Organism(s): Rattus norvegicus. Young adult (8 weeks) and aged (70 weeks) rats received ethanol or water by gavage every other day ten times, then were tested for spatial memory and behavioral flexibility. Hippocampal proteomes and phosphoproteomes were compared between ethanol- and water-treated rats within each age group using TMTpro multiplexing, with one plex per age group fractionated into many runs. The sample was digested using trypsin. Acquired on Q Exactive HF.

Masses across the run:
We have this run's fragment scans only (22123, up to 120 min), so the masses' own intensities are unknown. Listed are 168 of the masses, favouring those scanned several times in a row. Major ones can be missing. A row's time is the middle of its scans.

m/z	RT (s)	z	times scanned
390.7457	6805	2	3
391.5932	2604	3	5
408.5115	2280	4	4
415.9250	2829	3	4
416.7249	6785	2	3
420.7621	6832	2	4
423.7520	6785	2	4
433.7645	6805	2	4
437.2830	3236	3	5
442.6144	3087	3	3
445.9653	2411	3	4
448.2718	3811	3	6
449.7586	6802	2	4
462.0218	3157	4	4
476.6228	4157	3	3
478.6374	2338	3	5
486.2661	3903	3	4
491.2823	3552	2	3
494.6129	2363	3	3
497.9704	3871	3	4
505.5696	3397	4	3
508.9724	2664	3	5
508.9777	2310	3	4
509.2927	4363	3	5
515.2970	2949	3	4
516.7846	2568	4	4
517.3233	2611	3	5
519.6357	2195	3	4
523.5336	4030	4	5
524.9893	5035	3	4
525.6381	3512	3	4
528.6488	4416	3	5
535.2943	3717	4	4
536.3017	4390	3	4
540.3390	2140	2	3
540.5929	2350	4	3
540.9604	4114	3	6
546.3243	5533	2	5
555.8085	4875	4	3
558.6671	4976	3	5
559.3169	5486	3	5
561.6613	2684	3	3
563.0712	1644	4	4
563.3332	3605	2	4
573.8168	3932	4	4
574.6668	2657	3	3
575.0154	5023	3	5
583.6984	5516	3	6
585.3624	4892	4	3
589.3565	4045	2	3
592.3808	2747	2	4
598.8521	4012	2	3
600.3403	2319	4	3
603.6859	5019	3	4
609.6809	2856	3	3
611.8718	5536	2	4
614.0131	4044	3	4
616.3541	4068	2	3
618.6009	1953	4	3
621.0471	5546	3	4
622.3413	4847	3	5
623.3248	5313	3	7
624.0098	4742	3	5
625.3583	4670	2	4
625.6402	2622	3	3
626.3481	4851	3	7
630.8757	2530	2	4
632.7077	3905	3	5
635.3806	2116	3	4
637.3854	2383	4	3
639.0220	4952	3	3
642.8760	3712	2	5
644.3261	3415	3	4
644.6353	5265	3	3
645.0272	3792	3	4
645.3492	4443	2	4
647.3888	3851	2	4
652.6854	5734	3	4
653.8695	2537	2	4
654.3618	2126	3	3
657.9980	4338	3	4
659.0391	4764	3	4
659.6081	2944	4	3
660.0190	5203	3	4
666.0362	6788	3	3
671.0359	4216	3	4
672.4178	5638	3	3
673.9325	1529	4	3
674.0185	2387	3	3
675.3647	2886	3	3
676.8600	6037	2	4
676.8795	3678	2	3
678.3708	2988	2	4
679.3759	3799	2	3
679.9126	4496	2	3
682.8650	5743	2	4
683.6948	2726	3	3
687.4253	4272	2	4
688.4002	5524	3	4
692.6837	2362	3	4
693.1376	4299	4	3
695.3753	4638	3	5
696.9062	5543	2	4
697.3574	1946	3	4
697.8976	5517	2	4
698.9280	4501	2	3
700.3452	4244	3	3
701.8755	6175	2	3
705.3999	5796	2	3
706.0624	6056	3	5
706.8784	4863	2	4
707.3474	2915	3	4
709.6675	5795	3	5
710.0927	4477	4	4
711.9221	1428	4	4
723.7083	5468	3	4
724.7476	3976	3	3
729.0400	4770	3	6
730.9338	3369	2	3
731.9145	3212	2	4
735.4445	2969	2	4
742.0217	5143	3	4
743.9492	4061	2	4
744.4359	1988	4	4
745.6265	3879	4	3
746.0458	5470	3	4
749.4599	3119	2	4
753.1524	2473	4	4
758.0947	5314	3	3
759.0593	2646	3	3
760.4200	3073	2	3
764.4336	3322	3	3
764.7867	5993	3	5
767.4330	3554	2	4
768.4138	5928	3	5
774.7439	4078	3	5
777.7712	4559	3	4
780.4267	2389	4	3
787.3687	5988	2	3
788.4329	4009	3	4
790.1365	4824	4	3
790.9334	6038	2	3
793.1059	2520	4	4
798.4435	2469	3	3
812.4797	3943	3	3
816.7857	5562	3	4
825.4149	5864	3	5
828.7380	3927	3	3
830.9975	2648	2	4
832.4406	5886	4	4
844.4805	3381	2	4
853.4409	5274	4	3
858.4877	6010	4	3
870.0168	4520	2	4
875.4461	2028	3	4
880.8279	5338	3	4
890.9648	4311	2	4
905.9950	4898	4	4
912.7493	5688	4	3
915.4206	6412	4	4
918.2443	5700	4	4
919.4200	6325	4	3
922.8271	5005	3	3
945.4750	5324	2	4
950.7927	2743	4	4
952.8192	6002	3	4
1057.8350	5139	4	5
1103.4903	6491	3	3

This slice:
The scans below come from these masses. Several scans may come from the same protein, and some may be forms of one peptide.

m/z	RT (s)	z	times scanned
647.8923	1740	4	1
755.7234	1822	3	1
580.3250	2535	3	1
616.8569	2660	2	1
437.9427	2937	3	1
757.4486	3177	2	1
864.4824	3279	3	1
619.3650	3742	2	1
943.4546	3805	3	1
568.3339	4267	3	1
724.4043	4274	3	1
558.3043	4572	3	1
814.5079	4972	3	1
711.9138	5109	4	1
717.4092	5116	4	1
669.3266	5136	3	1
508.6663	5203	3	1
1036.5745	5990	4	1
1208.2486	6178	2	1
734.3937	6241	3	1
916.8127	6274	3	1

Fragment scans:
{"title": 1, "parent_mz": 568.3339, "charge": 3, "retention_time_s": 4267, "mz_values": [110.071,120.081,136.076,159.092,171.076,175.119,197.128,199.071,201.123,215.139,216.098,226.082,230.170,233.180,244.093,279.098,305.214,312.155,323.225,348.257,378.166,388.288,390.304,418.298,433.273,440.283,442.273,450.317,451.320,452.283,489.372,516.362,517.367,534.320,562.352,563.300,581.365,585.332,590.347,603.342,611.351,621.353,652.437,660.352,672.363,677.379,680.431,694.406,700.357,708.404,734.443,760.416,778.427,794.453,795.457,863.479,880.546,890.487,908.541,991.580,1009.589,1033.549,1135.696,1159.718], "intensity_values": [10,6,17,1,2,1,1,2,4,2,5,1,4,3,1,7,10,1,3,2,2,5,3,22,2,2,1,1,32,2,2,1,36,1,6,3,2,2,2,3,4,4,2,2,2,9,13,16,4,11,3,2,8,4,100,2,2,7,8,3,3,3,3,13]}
Peptide candidates:
#1 [TMTpro]-LVYDITNEK[TMTpro], confident
Interpreted peaks: 136.076 imm. Y, 197.128 IT-18 internal, 215.139 IT internal, 216.098 TN internal, 226.082 NE-18 internal, 244.093 NE internal, 279.098 YD internal, 305.214 intact tag, 378.166 VYD internal, 390.304 a1, 418.298 b1, 451.320 y1, 489.372 a2, 517.367 b2, 562.352 y2-18, 652.437 a3, 677.379 y3-17, 680.431 b3, 694.406 y3, 778.427 y4-17, 795.457 b4, 880.546 a5, 908.541 b5, 991.580 b6-18, 1009.589 b6

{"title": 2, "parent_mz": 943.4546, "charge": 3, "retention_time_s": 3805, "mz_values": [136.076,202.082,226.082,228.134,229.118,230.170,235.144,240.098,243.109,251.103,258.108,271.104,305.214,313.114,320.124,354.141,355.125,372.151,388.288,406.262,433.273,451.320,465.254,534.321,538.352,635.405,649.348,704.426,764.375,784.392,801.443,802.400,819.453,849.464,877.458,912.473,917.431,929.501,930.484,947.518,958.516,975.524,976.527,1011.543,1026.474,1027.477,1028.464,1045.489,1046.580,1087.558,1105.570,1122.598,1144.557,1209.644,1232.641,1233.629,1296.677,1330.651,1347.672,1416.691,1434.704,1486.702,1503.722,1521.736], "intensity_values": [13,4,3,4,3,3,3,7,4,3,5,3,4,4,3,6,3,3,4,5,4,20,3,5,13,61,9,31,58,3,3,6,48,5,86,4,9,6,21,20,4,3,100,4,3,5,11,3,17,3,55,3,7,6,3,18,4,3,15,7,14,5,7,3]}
Peptide candidates:
#1 [TMTpro]-TQDDLVEQNSSYVQDS[Phospho]PSK[TMTpro], confident
Interpreted peaks: 136.076 imm. Y, 202.082 NS internal, 228.134 VQ internal, 229.118 DL internal, 240.098 EQ-18 internal, 243.109 QN internal, 251.103 SY internal, 258.108 EQ internal, 305.214 intact tag, 354.141 EQN-18 internal, 372.151 EQN internal, 406.262 b1, 451.320 y1, 534.321 b2, 538.352 y2, 635.405 y3, 649.348 b3, 704.426 y4-98, 764.375 b4, 784.392 y4-18, 802.400 y4, 819.453 y5-98, 849.464 a5, 877.458 b5, 917.431 y5, 947.518 y6-98, 958.516 b6-18, 976.527 b6, 1027.477 y6-18, 1028.464 y6-17, 1045.489 y6, 1046.580 y7-98, 1087.558 b7-18, 1105.570 b7, 1144.557 y7, 1209.644 y8-98, 1233.629 b8, 1296.677 y9-98, 1330.651 b9-17, 1347.672 b9, 1416.691 b10-18, 1434.704 b10, 1503.722 b11-18, 1521.736 b11

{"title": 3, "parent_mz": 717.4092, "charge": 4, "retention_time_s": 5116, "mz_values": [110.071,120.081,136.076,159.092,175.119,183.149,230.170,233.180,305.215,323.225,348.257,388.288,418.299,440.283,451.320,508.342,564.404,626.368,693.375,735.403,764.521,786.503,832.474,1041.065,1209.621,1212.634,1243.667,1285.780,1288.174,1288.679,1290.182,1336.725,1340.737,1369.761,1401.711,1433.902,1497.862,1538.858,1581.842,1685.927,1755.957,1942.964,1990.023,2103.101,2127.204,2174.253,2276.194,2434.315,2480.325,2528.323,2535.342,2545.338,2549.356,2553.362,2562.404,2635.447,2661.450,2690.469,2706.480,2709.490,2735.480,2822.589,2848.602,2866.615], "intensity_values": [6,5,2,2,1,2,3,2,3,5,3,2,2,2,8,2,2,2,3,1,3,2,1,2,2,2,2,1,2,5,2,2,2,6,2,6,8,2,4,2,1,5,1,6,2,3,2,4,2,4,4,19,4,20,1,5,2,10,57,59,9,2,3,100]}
Peptide candidates:
#1 [TMTpro]-STEAPLIIRPDSGNPLDTVLK[TMTpro] plus a sodium ion in place of a proton (+21.982 Da), site not determined, possible
Interpreted peaks: 305.215 intact tag, 451.320 y1, 564.404 y2, 693.375 b4, 764.521 y4, 1285.780 b9, 1369.761 y10, 1497.862 b11, 1581.842 y12, 1755.957 b14, 2103.101 b17, 2174.253 y17, 2866.615 precursor

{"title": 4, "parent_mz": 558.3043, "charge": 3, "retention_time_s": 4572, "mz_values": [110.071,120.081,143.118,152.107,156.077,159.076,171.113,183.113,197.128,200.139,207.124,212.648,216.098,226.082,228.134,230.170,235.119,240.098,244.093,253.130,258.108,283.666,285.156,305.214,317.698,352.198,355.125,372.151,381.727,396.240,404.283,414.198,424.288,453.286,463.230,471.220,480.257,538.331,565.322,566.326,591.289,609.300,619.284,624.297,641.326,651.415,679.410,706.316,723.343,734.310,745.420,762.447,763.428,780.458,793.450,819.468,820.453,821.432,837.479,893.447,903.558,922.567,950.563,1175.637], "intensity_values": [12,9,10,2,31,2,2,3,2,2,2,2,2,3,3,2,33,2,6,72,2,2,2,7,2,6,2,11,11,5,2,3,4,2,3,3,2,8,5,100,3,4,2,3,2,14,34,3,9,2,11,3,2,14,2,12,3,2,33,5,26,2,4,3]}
Peptide candidates:
#1 [TMTpro]-FNLTGLNEQVPH, confident
Interpreted peaks: 110.071 imm. H, 120.081 imm. F, 143.118 GL-28 internal, 156.077 y1, 159.076 TG internal, 171.113 GL internal, 197.128 VP internal, 200.139 NL-28 internal, 216.098 NE-28 internal, 226.082 NE-18 internal, 228.134 NL internal, 235.119 y2-18, 240.098 EQ-18 internal, 244.093 NE internal, 253.130 y2, 258.108 EQ internal, 285.156 GLN internal, 305.214 intact tag, 352.198 y3, 372.151 NEQ internal, 414.198 GLNE internal, 424.288 a1, 463.230 y4-17, 471.220 NEQV internal, 480.257 y4, 538.331 a2, 566.326 b2, 591.289 y5-18, 609.300 y5, 651.415 a3, 679.410 b3, 706.316 y6-17, 723.343 y6, 762.447 b4-18, 763.428 b4-17, 780.458 b4, 819.468 b5-18, 820.453 b5-17, 837.479 b5, 893.447 y8, 922.567 a6, 950.563 b6, 1175.637 b8-18

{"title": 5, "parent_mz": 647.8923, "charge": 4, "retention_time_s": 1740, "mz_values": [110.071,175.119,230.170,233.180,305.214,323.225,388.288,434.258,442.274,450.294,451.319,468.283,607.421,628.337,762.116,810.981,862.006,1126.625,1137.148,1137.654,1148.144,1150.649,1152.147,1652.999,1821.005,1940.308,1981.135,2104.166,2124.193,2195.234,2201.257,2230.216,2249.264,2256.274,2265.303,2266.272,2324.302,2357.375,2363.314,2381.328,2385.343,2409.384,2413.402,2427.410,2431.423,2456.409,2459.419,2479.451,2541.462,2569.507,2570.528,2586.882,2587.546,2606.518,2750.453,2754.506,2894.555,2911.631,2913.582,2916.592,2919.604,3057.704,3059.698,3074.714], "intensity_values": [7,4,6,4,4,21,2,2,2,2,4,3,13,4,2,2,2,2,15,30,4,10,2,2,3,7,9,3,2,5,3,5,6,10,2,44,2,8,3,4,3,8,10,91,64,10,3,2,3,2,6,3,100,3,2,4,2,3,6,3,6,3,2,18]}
Peptide candidates:
#1 [TMTpro]-EK[TMTpro]PK[TMTpro]EEVNDK[TMTpro]R, probable
Interpreted peaks: 175.119 y1, 305.214 intact tag, 434.258 b1, 468.283 y5^2, 607.421 y2, 862.006 y9^2

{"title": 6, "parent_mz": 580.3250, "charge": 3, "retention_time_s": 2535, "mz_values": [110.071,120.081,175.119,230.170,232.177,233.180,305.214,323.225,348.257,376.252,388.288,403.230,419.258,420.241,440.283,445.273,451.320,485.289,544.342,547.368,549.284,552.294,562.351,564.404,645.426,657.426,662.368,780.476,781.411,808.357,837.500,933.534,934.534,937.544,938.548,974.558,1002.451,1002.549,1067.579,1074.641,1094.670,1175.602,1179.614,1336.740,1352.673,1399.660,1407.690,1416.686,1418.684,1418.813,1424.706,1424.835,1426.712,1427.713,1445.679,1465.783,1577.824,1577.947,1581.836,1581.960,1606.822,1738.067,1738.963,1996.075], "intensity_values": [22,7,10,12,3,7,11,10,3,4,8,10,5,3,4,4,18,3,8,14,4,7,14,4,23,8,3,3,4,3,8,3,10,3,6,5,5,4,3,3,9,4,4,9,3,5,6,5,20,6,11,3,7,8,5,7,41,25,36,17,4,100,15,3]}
Peptide candidates:
#1 [TMTpro]-K[TMTpro]SYSFDEVR, possible
Interpreted peaks: 120.081 imm. F, 175.119 y1, 305.214 intact tag, 403.230 y3, 1002.451 y8, 1074.641 b4, 1336.740 b6, 1465.783 b7, 1738.963 precursor

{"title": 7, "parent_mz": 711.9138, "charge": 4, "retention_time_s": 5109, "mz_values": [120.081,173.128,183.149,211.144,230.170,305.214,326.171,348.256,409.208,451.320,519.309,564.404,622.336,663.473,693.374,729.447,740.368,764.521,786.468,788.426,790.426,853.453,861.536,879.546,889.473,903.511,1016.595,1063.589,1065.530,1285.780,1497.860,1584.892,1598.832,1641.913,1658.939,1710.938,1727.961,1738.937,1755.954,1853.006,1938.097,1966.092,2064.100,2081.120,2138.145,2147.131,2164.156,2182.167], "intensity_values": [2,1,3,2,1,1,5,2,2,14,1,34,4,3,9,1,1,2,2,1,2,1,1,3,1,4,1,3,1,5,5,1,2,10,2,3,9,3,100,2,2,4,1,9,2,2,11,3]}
Peptide candidates:
#1 [TMTpro]-STEAPLIIRPDSGNPLDTVLK[TMTpro], confident
Interpreted peaks: 183.149 PL-28 internal, 211.144 PL internal, 305.214 intact tag, 326.171 PLD internal, 451.320 y1, 564.404 y2, 622.336 b3, 663.473 y3, 693.374 b4, 764.521 y4, 790.426 b5, 861.536 y5-18, 879.546 y5, 903.511 b6, 1016.595 b7, 1285.780 b9, 1497.860 b11, 1584.892 b12, 1641.913 b13, 1727.961 a14, 1738.937 b14-17, 1755.954 b14, 1853.006 b15, 1938.097 a16, 1966.092 b16, 2064.100 b17-17, 2081.120 b17, 2164.156 b18-18, 2182.167 b18

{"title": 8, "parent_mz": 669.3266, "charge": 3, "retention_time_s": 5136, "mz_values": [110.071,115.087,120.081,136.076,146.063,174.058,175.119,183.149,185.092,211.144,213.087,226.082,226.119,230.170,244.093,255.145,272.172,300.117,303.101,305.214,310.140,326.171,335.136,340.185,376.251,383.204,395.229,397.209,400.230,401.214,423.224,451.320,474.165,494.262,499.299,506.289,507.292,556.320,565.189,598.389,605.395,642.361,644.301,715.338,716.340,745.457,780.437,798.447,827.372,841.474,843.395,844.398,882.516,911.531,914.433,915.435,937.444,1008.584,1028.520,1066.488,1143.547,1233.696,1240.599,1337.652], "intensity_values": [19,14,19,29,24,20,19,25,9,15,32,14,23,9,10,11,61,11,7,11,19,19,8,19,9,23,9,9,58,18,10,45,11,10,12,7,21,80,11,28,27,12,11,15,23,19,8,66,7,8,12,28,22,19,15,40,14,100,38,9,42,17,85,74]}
Peptide candidates:
#1 [Acetyl]-MENGPDSPQPLELGVPAGR, confident
Interpreted peaks: 146.063 a1, 174.058 b1, 175.119 y1, 226.119 PAG internal, 300.117 PDS internal, 303.101 b2, 340.185 PLE internal, 383.204 y4-17, 400.230 y4, 474.165 b4, 499.299 y5, 556.320 y6, 780.437 y8-18, 798.447 y8, 911.531 y9, 1008.584 y10, 1233.696 y12

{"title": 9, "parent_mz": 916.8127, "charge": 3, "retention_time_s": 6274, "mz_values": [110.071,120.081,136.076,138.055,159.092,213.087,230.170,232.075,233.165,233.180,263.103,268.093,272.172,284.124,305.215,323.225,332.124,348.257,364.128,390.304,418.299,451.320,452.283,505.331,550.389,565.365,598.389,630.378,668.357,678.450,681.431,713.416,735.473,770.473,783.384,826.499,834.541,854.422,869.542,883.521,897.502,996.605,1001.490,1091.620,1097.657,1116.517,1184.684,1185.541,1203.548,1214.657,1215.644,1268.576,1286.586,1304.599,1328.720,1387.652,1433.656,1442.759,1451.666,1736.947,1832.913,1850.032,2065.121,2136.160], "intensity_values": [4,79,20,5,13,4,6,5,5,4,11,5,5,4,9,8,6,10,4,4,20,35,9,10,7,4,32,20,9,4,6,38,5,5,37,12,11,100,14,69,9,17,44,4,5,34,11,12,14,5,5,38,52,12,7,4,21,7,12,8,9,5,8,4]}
Peptide candidates:
#1 [TMTpro]-FSEDAFN[Deamidated]STFISTIGIDFK[TMTpro], confident
Interpreted peaks: 120.081 imm. F, 263.103 FN[Deamidated] internal, 305.215 intact tag, 451.320 y1, 452.283 b1, 598.389 y2, 668.357 b3, 713.416 y3, 783.384 b4, 826.499 y4, 854.422 b5, 883.521 y5, 996.605 y6, 1001.490 b6, 1097.657 y7, 1116.517 b7, 1184.684 y8, 1185.541 b8-18, 1203.548 b8, 1286.586 b9-18, 1304.599 b9, 1433.656 b10-18, 1451.666 b10

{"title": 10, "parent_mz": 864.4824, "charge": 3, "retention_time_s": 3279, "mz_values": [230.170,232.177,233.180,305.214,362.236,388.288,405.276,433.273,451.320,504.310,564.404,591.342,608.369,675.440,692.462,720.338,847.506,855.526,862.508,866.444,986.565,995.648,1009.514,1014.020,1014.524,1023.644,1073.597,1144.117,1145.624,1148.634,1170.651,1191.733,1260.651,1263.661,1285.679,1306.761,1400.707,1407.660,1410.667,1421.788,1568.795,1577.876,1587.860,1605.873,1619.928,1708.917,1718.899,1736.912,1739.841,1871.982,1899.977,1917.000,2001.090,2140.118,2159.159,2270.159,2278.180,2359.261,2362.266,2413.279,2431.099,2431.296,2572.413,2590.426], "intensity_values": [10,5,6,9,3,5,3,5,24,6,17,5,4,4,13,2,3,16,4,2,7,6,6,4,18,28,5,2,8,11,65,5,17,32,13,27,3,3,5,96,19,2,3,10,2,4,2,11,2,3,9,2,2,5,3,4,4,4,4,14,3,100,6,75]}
Peptide candidates:
#1 [TMTpro]-GAASK[TMTpro]PADDPSMYQLK[TMTpro], confident
Interpreted peaks: 305.214 intact tag, 362.236 b1, 405.276 a2, 433.273 b2, 451.320 y1, 504.310 b3, 564.404 y2, 591.342 b4, 675.440 y3-17, 692.462 y3, 720.338 PSMYQL internal, 855.526 y4, 986.565 y5, 995.648 a5, 1014.524 b14^2, 1023.644 b5, 1073.597 y6, 1170.651 y7, 1191.733 b7, 1285.679 y8, 1306.761 b8, 1400.707 y9, 1421.788 b9, 1568.795 y11, 1577.876 a11, 1587.860 b11-18, 1605.873 b11, 1708.917 a12, 1718.899 b12-18, 1736.912 b12, 1871.982 a13, 1899.977 b13, 2001.090 y12, 2159.159 y14

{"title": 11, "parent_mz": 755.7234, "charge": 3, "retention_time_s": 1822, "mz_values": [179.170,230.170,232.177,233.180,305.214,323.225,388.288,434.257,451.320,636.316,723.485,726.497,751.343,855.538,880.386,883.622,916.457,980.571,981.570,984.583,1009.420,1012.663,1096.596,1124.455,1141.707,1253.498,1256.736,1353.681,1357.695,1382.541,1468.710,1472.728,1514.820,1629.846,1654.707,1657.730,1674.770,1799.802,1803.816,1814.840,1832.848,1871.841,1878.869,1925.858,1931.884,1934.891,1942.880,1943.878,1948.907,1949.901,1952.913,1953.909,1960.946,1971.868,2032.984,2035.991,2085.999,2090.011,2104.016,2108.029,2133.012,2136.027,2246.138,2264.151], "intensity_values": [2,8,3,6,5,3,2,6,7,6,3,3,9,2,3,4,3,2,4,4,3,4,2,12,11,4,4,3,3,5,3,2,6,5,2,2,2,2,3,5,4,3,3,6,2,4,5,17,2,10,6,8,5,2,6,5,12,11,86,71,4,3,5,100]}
Peptide candidates:
#1 [TMTpro]-ESDDEEDEEK[TMTpro]K[TMTpro], confident
Interpreted peaks: 305.214 intact tag, 434.257 b1, 451.320 y1, 636.316 b3, 751.343 b4, 880.386 b5, 883.622 y2, 916.457 y10^2, 1009.420 b6, 1012.663 y3, 1124.455 b7, 1141.707 y4, 1253.498 b8, 1256.736 y5, 1382.541 b9, 1514.820 y7, 1629.846 y8, 1814.840 b10

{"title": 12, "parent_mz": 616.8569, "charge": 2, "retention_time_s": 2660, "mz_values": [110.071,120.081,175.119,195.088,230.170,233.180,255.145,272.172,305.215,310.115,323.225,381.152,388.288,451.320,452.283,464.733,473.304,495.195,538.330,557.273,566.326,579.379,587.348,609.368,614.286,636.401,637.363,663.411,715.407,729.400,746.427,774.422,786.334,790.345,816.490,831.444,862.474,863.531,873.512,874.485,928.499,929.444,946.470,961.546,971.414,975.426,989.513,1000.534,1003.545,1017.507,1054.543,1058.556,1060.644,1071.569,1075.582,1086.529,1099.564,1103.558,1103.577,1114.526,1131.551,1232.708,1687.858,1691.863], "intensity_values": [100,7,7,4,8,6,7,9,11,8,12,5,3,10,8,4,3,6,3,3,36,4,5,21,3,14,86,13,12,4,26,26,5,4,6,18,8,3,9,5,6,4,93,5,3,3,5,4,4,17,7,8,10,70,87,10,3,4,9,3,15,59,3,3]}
Peptide candidates:
#1 [TMTpro]-PANQFVPR, probable
Interpreted peaks: 120.081 imm. F, 175.119 y1, 255.145 y2-17, 272.172 y2, 305.215 intact tag, 473.304 b2, 587.348 b3, 715.407 b4, 831.444 y7, 862.474 b5, 961.546 b6, 1232.708 precursor

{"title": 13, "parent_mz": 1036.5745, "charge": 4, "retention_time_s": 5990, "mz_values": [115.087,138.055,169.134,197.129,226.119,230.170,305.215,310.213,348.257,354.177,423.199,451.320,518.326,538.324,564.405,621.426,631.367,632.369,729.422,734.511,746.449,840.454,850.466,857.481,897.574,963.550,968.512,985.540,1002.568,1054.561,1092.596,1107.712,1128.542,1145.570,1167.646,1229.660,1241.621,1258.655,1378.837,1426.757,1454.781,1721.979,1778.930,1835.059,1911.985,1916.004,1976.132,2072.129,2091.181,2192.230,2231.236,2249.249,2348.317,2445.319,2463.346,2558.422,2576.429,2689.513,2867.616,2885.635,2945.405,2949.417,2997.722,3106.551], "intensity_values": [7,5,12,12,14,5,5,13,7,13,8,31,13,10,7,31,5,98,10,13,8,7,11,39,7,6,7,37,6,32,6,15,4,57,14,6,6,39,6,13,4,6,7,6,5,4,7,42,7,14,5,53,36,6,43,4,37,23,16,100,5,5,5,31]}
Peptide candidates:
#1 [TMTpro]-GGVNPQQC[Carbamidomethyl]LPVLLDVGTNNEELLRDPLYIGLK[TMTpro], confident
Interpreted peaks: 169.134 PV-28 internal, 197.129 PV internal, 226.119 PQ internal, 305.215 intact tag, 310.213 LPV internal, 354.177 PQQ internal, 451.320 y1, 518.326 b3, 538.324 PVLLD internal, 564.405 y2, 621.426 y3, 632.369 b4, 729.422 b5, 734.511 y4, 840.454 b6-17, 857.481 b6, 897.574 y5, 968.512 b7-17, 985.540 b7, 1107.712 y7, 1128.542 b8-17, 1145.570 b8, 1241.621 b9-17, 1258.655 b9, 1378.837 y9, 1454.781 b11, 1778.930 b14-17, 2091.181 y15, 2192.230 y16, 2231.236 y17-18, 2249.249 y17, 2348.317 y18, 2445.319 y19-18, 2463.346 y19, 2558.422 y20-18, 2576.429 y20, 2689.513 y21, 2867.616 y23-18, 2885.635 y23

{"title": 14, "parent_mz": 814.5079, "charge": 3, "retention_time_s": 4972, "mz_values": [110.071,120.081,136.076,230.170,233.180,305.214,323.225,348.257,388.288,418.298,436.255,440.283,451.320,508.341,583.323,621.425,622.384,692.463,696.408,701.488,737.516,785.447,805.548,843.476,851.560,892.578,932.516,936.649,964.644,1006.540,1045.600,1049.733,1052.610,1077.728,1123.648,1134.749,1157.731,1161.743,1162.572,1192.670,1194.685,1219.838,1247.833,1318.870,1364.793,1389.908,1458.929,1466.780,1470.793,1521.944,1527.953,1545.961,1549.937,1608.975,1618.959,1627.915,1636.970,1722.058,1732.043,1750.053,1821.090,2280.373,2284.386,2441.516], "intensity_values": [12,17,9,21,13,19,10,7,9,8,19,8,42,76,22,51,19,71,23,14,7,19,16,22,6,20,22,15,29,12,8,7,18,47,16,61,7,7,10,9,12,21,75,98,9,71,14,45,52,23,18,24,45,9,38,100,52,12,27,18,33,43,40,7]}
Peptide candidates:
#1 [TMTpro]-K[TMTpro]GGLIGLAAC[Carbamidomethyl]SIALGK[TMTpro], confident
Interpreted peaks: 305.214 intact tag, 451.320 y1, 508.341 y2, 621.425 y3, 692.463 y4, 737.516 b1, 805.548 y5, 851.560 b3, 892.578 y6, 936.649 a4, 964.644 b4, 1049.733 a5, 1052.610 y7, 1077.728 b5, 1123.648 y8, 1134.749 b6, 1194.685 y9, 1219.838 a7, 1247.833 b7, 1318.870 b8, 1364.793 y11, 1389.908 b9, 1521.944 a10, 1549.937 b10, 1608.975 a11, 1618.959 b11-18, 1636.970 b11, 1722.058 a12, 1732.043 b12-18, 1750.053 b12, 1821.090 b13, 2441.516 precursor

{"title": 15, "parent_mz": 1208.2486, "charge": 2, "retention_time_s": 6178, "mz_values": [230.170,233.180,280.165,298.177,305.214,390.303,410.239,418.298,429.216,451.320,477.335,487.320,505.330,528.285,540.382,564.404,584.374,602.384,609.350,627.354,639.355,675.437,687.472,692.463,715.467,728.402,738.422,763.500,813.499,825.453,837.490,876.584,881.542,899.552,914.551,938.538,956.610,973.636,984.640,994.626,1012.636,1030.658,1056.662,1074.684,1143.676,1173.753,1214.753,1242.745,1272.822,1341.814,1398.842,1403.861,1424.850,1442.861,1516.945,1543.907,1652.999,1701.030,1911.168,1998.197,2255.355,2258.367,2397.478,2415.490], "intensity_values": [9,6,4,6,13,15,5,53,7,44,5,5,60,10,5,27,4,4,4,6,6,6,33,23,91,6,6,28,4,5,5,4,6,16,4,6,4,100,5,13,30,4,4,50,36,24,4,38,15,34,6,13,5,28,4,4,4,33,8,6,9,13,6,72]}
Peptide candidates:
#1 [TMTpro]-LSPLPSLMVVTPLAQIK[TMTpro], confident
Interpreted peaks: 280.165 SPL-18 internal, 298.177 SPL internal, 305.214 intact tag, 390.303 a1, 410.239 PLAQ internal, 418.298 b1, 429.216 PSLM internal, 451.320 y1, 477.335 a2, 487.320 b2-18, 505.330 b2, 528.285 PSLMV internal, 564.404 y2, 584.374 b3-18, 602.384 b3, 627.354 PSLMVV internal, 639.355 PLPSLM internal, 675.437 y3-17, 687.472 a4, 692.463 y3, 715.467 b4, 763.500 y4, 876.584 y5, 881.542 b6-18, 899.552 b6, 956.610 y6-17, 973.636 y6, 984.640 a7, 994.626 b7-18, 1012.636 b7, 1074.684 y7, 1143.676 b8, 1173.753 y8, 1214.753 a9, 1242.745 b9, 1272.822 y9, 1341.814 b10, 1403.861 y10, 1424.850 b11-18, 1442.861 b11, 1516.945 y11, 1652.999 b13, 1701.030 y13, 1911.168 y15, 1998.197 y16, 2415.490 precursor

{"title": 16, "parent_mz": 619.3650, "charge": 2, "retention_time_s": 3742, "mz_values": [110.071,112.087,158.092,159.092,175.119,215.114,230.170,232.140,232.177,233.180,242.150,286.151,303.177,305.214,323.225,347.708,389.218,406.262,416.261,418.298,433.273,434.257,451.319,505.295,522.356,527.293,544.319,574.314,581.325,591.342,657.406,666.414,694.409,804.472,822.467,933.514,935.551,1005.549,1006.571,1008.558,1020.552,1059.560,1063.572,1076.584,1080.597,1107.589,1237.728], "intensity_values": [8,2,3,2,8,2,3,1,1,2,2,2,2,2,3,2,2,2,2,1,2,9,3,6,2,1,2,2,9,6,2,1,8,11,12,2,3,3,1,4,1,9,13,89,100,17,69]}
Peptide candidates:
#1 [TMTpro]-EFIQLAGR, confident
Interpreted peaks: 112.087 imm. R-17, 158.092 y1-17, 175.119 y1, 215.114 y2-17, 232.140 y2, 286.151 y3-17, 303.177 y3, 305.214 intact tag, 406.262 a1, 416.261 y4, 434.257 b1, 527.293 y5-17, 544.319 y5, 581.325 b2, 657.406 y6, 666.414 a3, 694.409 b3, 804.472 y7, 822.467 b4, 935.551 b5, 1237.728 precursor

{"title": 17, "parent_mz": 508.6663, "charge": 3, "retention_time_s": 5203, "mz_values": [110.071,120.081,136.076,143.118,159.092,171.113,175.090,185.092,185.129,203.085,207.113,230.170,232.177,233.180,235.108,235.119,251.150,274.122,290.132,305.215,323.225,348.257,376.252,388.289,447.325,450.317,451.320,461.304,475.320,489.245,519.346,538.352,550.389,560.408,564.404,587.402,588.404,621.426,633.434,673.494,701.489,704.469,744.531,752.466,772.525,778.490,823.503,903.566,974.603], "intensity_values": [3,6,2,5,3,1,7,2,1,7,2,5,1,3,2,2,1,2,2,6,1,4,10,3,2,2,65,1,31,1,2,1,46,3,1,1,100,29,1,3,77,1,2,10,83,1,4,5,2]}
Peptide candidates:
#1 [TMTpro]-AVLLAMAVK[TMTpro], confident
Interpreted peaks: 143.118 AV-28 internal, 171.113 AV internal, 175.090 AM-28 internal, 185.129 LA internal, 203.085 AM internal, 274.122 AMA internal, 305.215 intact tag, 348.257 a1, 376.252 b1, 447.325 a2, 451.320 y1, 475.320 b2, 550.389 y2, 560.408 a3, 588.404 b3, 621.426 y3, 673.494 a4, 701.489 b4, 744.531 a5, 752.466 y4, 772.525 b5, 823.503 y5, 903.566 b6, 974.603 b7

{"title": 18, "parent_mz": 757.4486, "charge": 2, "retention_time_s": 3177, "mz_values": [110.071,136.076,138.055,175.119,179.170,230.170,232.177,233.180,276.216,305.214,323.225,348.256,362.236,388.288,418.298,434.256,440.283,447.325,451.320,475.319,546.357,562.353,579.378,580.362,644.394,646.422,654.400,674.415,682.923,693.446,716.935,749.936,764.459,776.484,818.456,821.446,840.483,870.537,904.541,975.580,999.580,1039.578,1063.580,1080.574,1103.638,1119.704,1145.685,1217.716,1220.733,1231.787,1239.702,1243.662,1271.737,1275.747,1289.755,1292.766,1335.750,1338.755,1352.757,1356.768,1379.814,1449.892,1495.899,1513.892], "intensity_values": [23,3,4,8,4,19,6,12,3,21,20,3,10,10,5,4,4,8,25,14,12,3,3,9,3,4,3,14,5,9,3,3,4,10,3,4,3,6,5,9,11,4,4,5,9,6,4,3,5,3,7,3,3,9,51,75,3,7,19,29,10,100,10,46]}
Peptide candidates:
#1 [TMTpro]-GIAQM[Oxidation]LEK[TMTpro], confident
Interpreted peaks: 305.214 intact tag, 362.236 b1, 447.325 a2, 451.320 y1, 475.319 b2, 546.357 b3, 562.353 y2-18, 580.362 y2, 646.422 a4, 674.415 b4, 693.446 y3, 776.484 y4-64, 821.446 b5, 840.483 y4, 870.537 b6-64, 904.541 y5-64, 975.580 y6-64, 999.580 b7-64, 1039.578 y6, 1063.580 b7, 1513.892 precursor

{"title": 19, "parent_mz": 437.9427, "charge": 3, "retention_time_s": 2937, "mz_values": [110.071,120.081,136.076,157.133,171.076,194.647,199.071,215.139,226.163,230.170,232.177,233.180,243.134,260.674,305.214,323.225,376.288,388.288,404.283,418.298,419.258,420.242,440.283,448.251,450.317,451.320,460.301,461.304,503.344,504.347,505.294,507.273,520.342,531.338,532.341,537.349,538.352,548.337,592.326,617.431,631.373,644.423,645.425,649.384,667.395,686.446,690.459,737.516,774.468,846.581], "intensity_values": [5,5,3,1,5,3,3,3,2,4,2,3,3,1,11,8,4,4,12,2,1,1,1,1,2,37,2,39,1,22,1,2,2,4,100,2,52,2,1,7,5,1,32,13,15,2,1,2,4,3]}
Peptide candidates:
#1 [TMTpro]-VGALESK[TMTpro], confident
Interpreted peaks: 215.139 LE-28 internal, 226.163 y1^2, 243.134 LE internal, 260.674 y2-18^2, 305.214 intact tag, 376.288 a1, 404.283 b1, 451.320 y1, 461.304 b2, 504.347 a3, 520.342 y2-18, 532.341 b3, 538.352 y2, 617.431 a4, 645.425 b4, 649.384 y3-18, 667.395 y3, 774.468 b5

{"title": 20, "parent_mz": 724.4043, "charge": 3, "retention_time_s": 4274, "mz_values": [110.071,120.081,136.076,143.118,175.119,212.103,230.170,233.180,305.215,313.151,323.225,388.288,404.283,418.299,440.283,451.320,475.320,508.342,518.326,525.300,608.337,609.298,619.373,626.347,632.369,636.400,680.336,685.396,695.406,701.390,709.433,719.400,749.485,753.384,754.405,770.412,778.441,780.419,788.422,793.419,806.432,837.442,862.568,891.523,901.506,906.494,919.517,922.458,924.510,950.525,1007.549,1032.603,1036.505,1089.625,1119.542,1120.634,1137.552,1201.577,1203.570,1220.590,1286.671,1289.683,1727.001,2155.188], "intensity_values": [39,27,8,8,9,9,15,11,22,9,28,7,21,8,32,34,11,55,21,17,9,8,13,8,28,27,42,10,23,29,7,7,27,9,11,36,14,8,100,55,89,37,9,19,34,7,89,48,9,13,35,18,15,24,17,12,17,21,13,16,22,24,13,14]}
Peptide candidates:
#1 [TMTpro]-SGC[Carbamidomethyl]ALENTTAILQGK[TMTpro], confident
Interpreted peaks: 305.215 intact tag, 451.320 y1, 508.342 y2, 609.298 b3, 619.373 y3-17, 636.400 y3, 680.336 b4, 749.485 y4, 793.419 b5, 862.568 y5, 922.458 b6, 1036.505 b7, 1119.542 b8-18, 1137.552 b8, 1220.590 b9-18

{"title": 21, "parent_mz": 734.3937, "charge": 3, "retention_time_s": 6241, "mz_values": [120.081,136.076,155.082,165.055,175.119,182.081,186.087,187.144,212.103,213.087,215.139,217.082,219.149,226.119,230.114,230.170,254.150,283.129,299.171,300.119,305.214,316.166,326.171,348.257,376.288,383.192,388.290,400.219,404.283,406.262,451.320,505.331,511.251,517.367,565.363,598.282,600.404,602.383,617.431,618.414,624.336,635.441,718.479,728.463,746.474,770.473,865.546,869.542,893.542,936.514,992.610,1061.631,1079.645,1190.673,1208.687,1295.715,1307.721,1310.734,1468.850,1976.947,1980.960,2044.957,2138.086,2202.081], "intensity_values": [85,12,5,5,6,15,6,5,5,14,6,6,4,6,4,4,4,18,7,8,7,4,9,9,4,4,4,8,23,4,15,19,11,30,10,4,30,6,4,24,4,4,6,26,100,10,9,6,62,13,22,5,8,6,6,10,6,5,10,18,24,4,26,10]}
Peptide candidates:
#1 [TMTpro]-VLTQFVSESPDLGQLTY, confident
Interpreted peaks: 120.081 imm. F, 136.076 imm. Y, 182.081 y1, 186.087 GQ internal, 187.144 LT-28 internal, 212.103 TQ-18 internal, 213.087 PD internal, 215.139 LT internal, 217.082 SE internal, 230.114 TQ internal, 283.129 y2, 299.171 LGQ internal, 300.119 SPD internal, 305.214 intact tag, 326.171 PDL internal, 376.288 a1, 383.192 PDLG internal, 400.219 GQLT internal, 404.283 b1, 511.251 PDLGQ internal, 517.367 b2, 600.404 b3-18, 618.414 b3, 624.336 PDLGQL internal, 718.479 a4, 728.463 b4-18, 746.474 b4, 865.546 a5, 893.542 b5, 992.610 b6, 1061.631 b7-18, 1079.645 b7, 1190.673 b8-18, 1208.687 b8, 1295.715 b9

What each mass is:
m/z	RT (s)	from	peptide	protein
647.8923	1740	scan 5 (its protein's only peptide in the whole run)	[TMTpro]-EK[TMTpro]PK[TMTpro]EEVNDK[TMTpro]R	Bmi1 (rests on one peptide)
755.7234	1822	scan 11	[TMTpro]-ESDDEEDEEK[TMTpro]K[TMTpro]	Tmem132b
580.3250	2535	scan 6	[TMTpro]-K[TMTpro]SYSFDEVR (uncertain)	Nampt, if the peptide is right
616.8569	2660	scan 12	[TMTpro]-PANQFVPR	Csnk2b
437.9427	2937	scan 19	[TMTpro]-VGALESK[TMTpro]	Ndel1 (or a close relative)
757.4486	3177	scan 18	[TMTpro]-GIAQM[Oxidation]LEK[TMTpro]	Csnk2b
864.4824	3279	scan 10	[TMTpro]-GAASK[TMTpro]PADDPSMYQLK[TMTpro]	Tln2
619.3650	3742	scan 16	[TMTpro]-EFIQLAGR	Vac14
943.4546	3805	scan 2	[TMTpro]-TQDDLVEQNSSYVQDS[Phospho]PSK[TMTpro]	Rnmt
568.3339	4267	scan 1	[TMTpro]-LVYDITNEK[TMTpro]	Rab8a (or a close relative)
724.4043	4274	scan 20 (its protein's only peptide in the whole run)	[TMTpro]-SGC[Carbamidomethyl]ALENTTAILQGK[TMTpro]	Yrdc (rests on one peptide)
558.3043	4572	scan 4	[TMTpro]-FNLTGLNEQVPH	Csnk2b
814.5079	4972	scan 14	[TMTpro]-K[TMTpro]GGLIGLAAC[Carbamidomethyl]SIALGK[TMTpro]	Vac14
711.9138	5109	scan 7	[TMTpro]-STEAPLIIRPDSGNPLDTVLK[TMTpro]	Nampt
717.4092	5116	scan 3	[TMTpro]-STEAPLIIRPDSGNPLDTVLK[TMTpro], carrying a sodium ion in place of a proton (+21.982 Da) at an undetermined site (only a guess)	Nampt, if the peptide is right
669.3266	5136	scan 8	[Acetyl]-MENGPDSPQPLELGVPAGR	Mindy2
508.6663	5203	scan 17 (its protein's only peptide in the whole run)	[TMTpro]-AVLLAMAVK[TMTpro]	Psmg3 (rests on one peptide)
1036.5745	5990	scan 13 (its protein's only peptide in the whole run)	[TMTpro]-GGVNPQQC[Carbamidomethyl]LPVLLDVGTNNEELLRDPLYIGLK[TMTpro]	Me3 (rests on one peptide)
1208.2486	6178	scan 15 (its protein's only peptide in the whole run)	[TMTpro]-LSPLPSLMVVTPLAQIK[TMTpro]	Bcas3 (rests on one peptide)
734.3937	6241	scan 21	[TMTpro]-VLTQFVSESPDLGQLTY	Tmem132b
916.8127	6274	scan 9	[TMTpro]-FSEDAFN[Deamidated]STFISTIGIDFK[TMTpro]	Rab8a

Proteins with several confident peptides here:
- Scans 1 and 9: 2 peptides of Ras-related protein Rab-8A (Rab8a, P35280). These scans cover residues 28-46 and 86-94 of its 207 residues. 1 of the peptides could also come from a close relative.
- Scans 4, 12 and 18: 3 peptides of Casein kinase II subunit beta (Csnk2b, P67874). These scans cover residues 34-45, 93-100 and 179-186 of its 215 residues.
- Scans 11 and 21: 2 peptides of Transmembrane protein 132B (Tmem132b, A0A0G2K3D9). These scans cover residues 550-560 and 575-591 of its 1078 residues.
- Scans 14 and 16: 2 peptides of Protein VAC14 homolog (Vac14, Q80W92). These scans cover residues 70-85 and 284-291 of its 783 residues.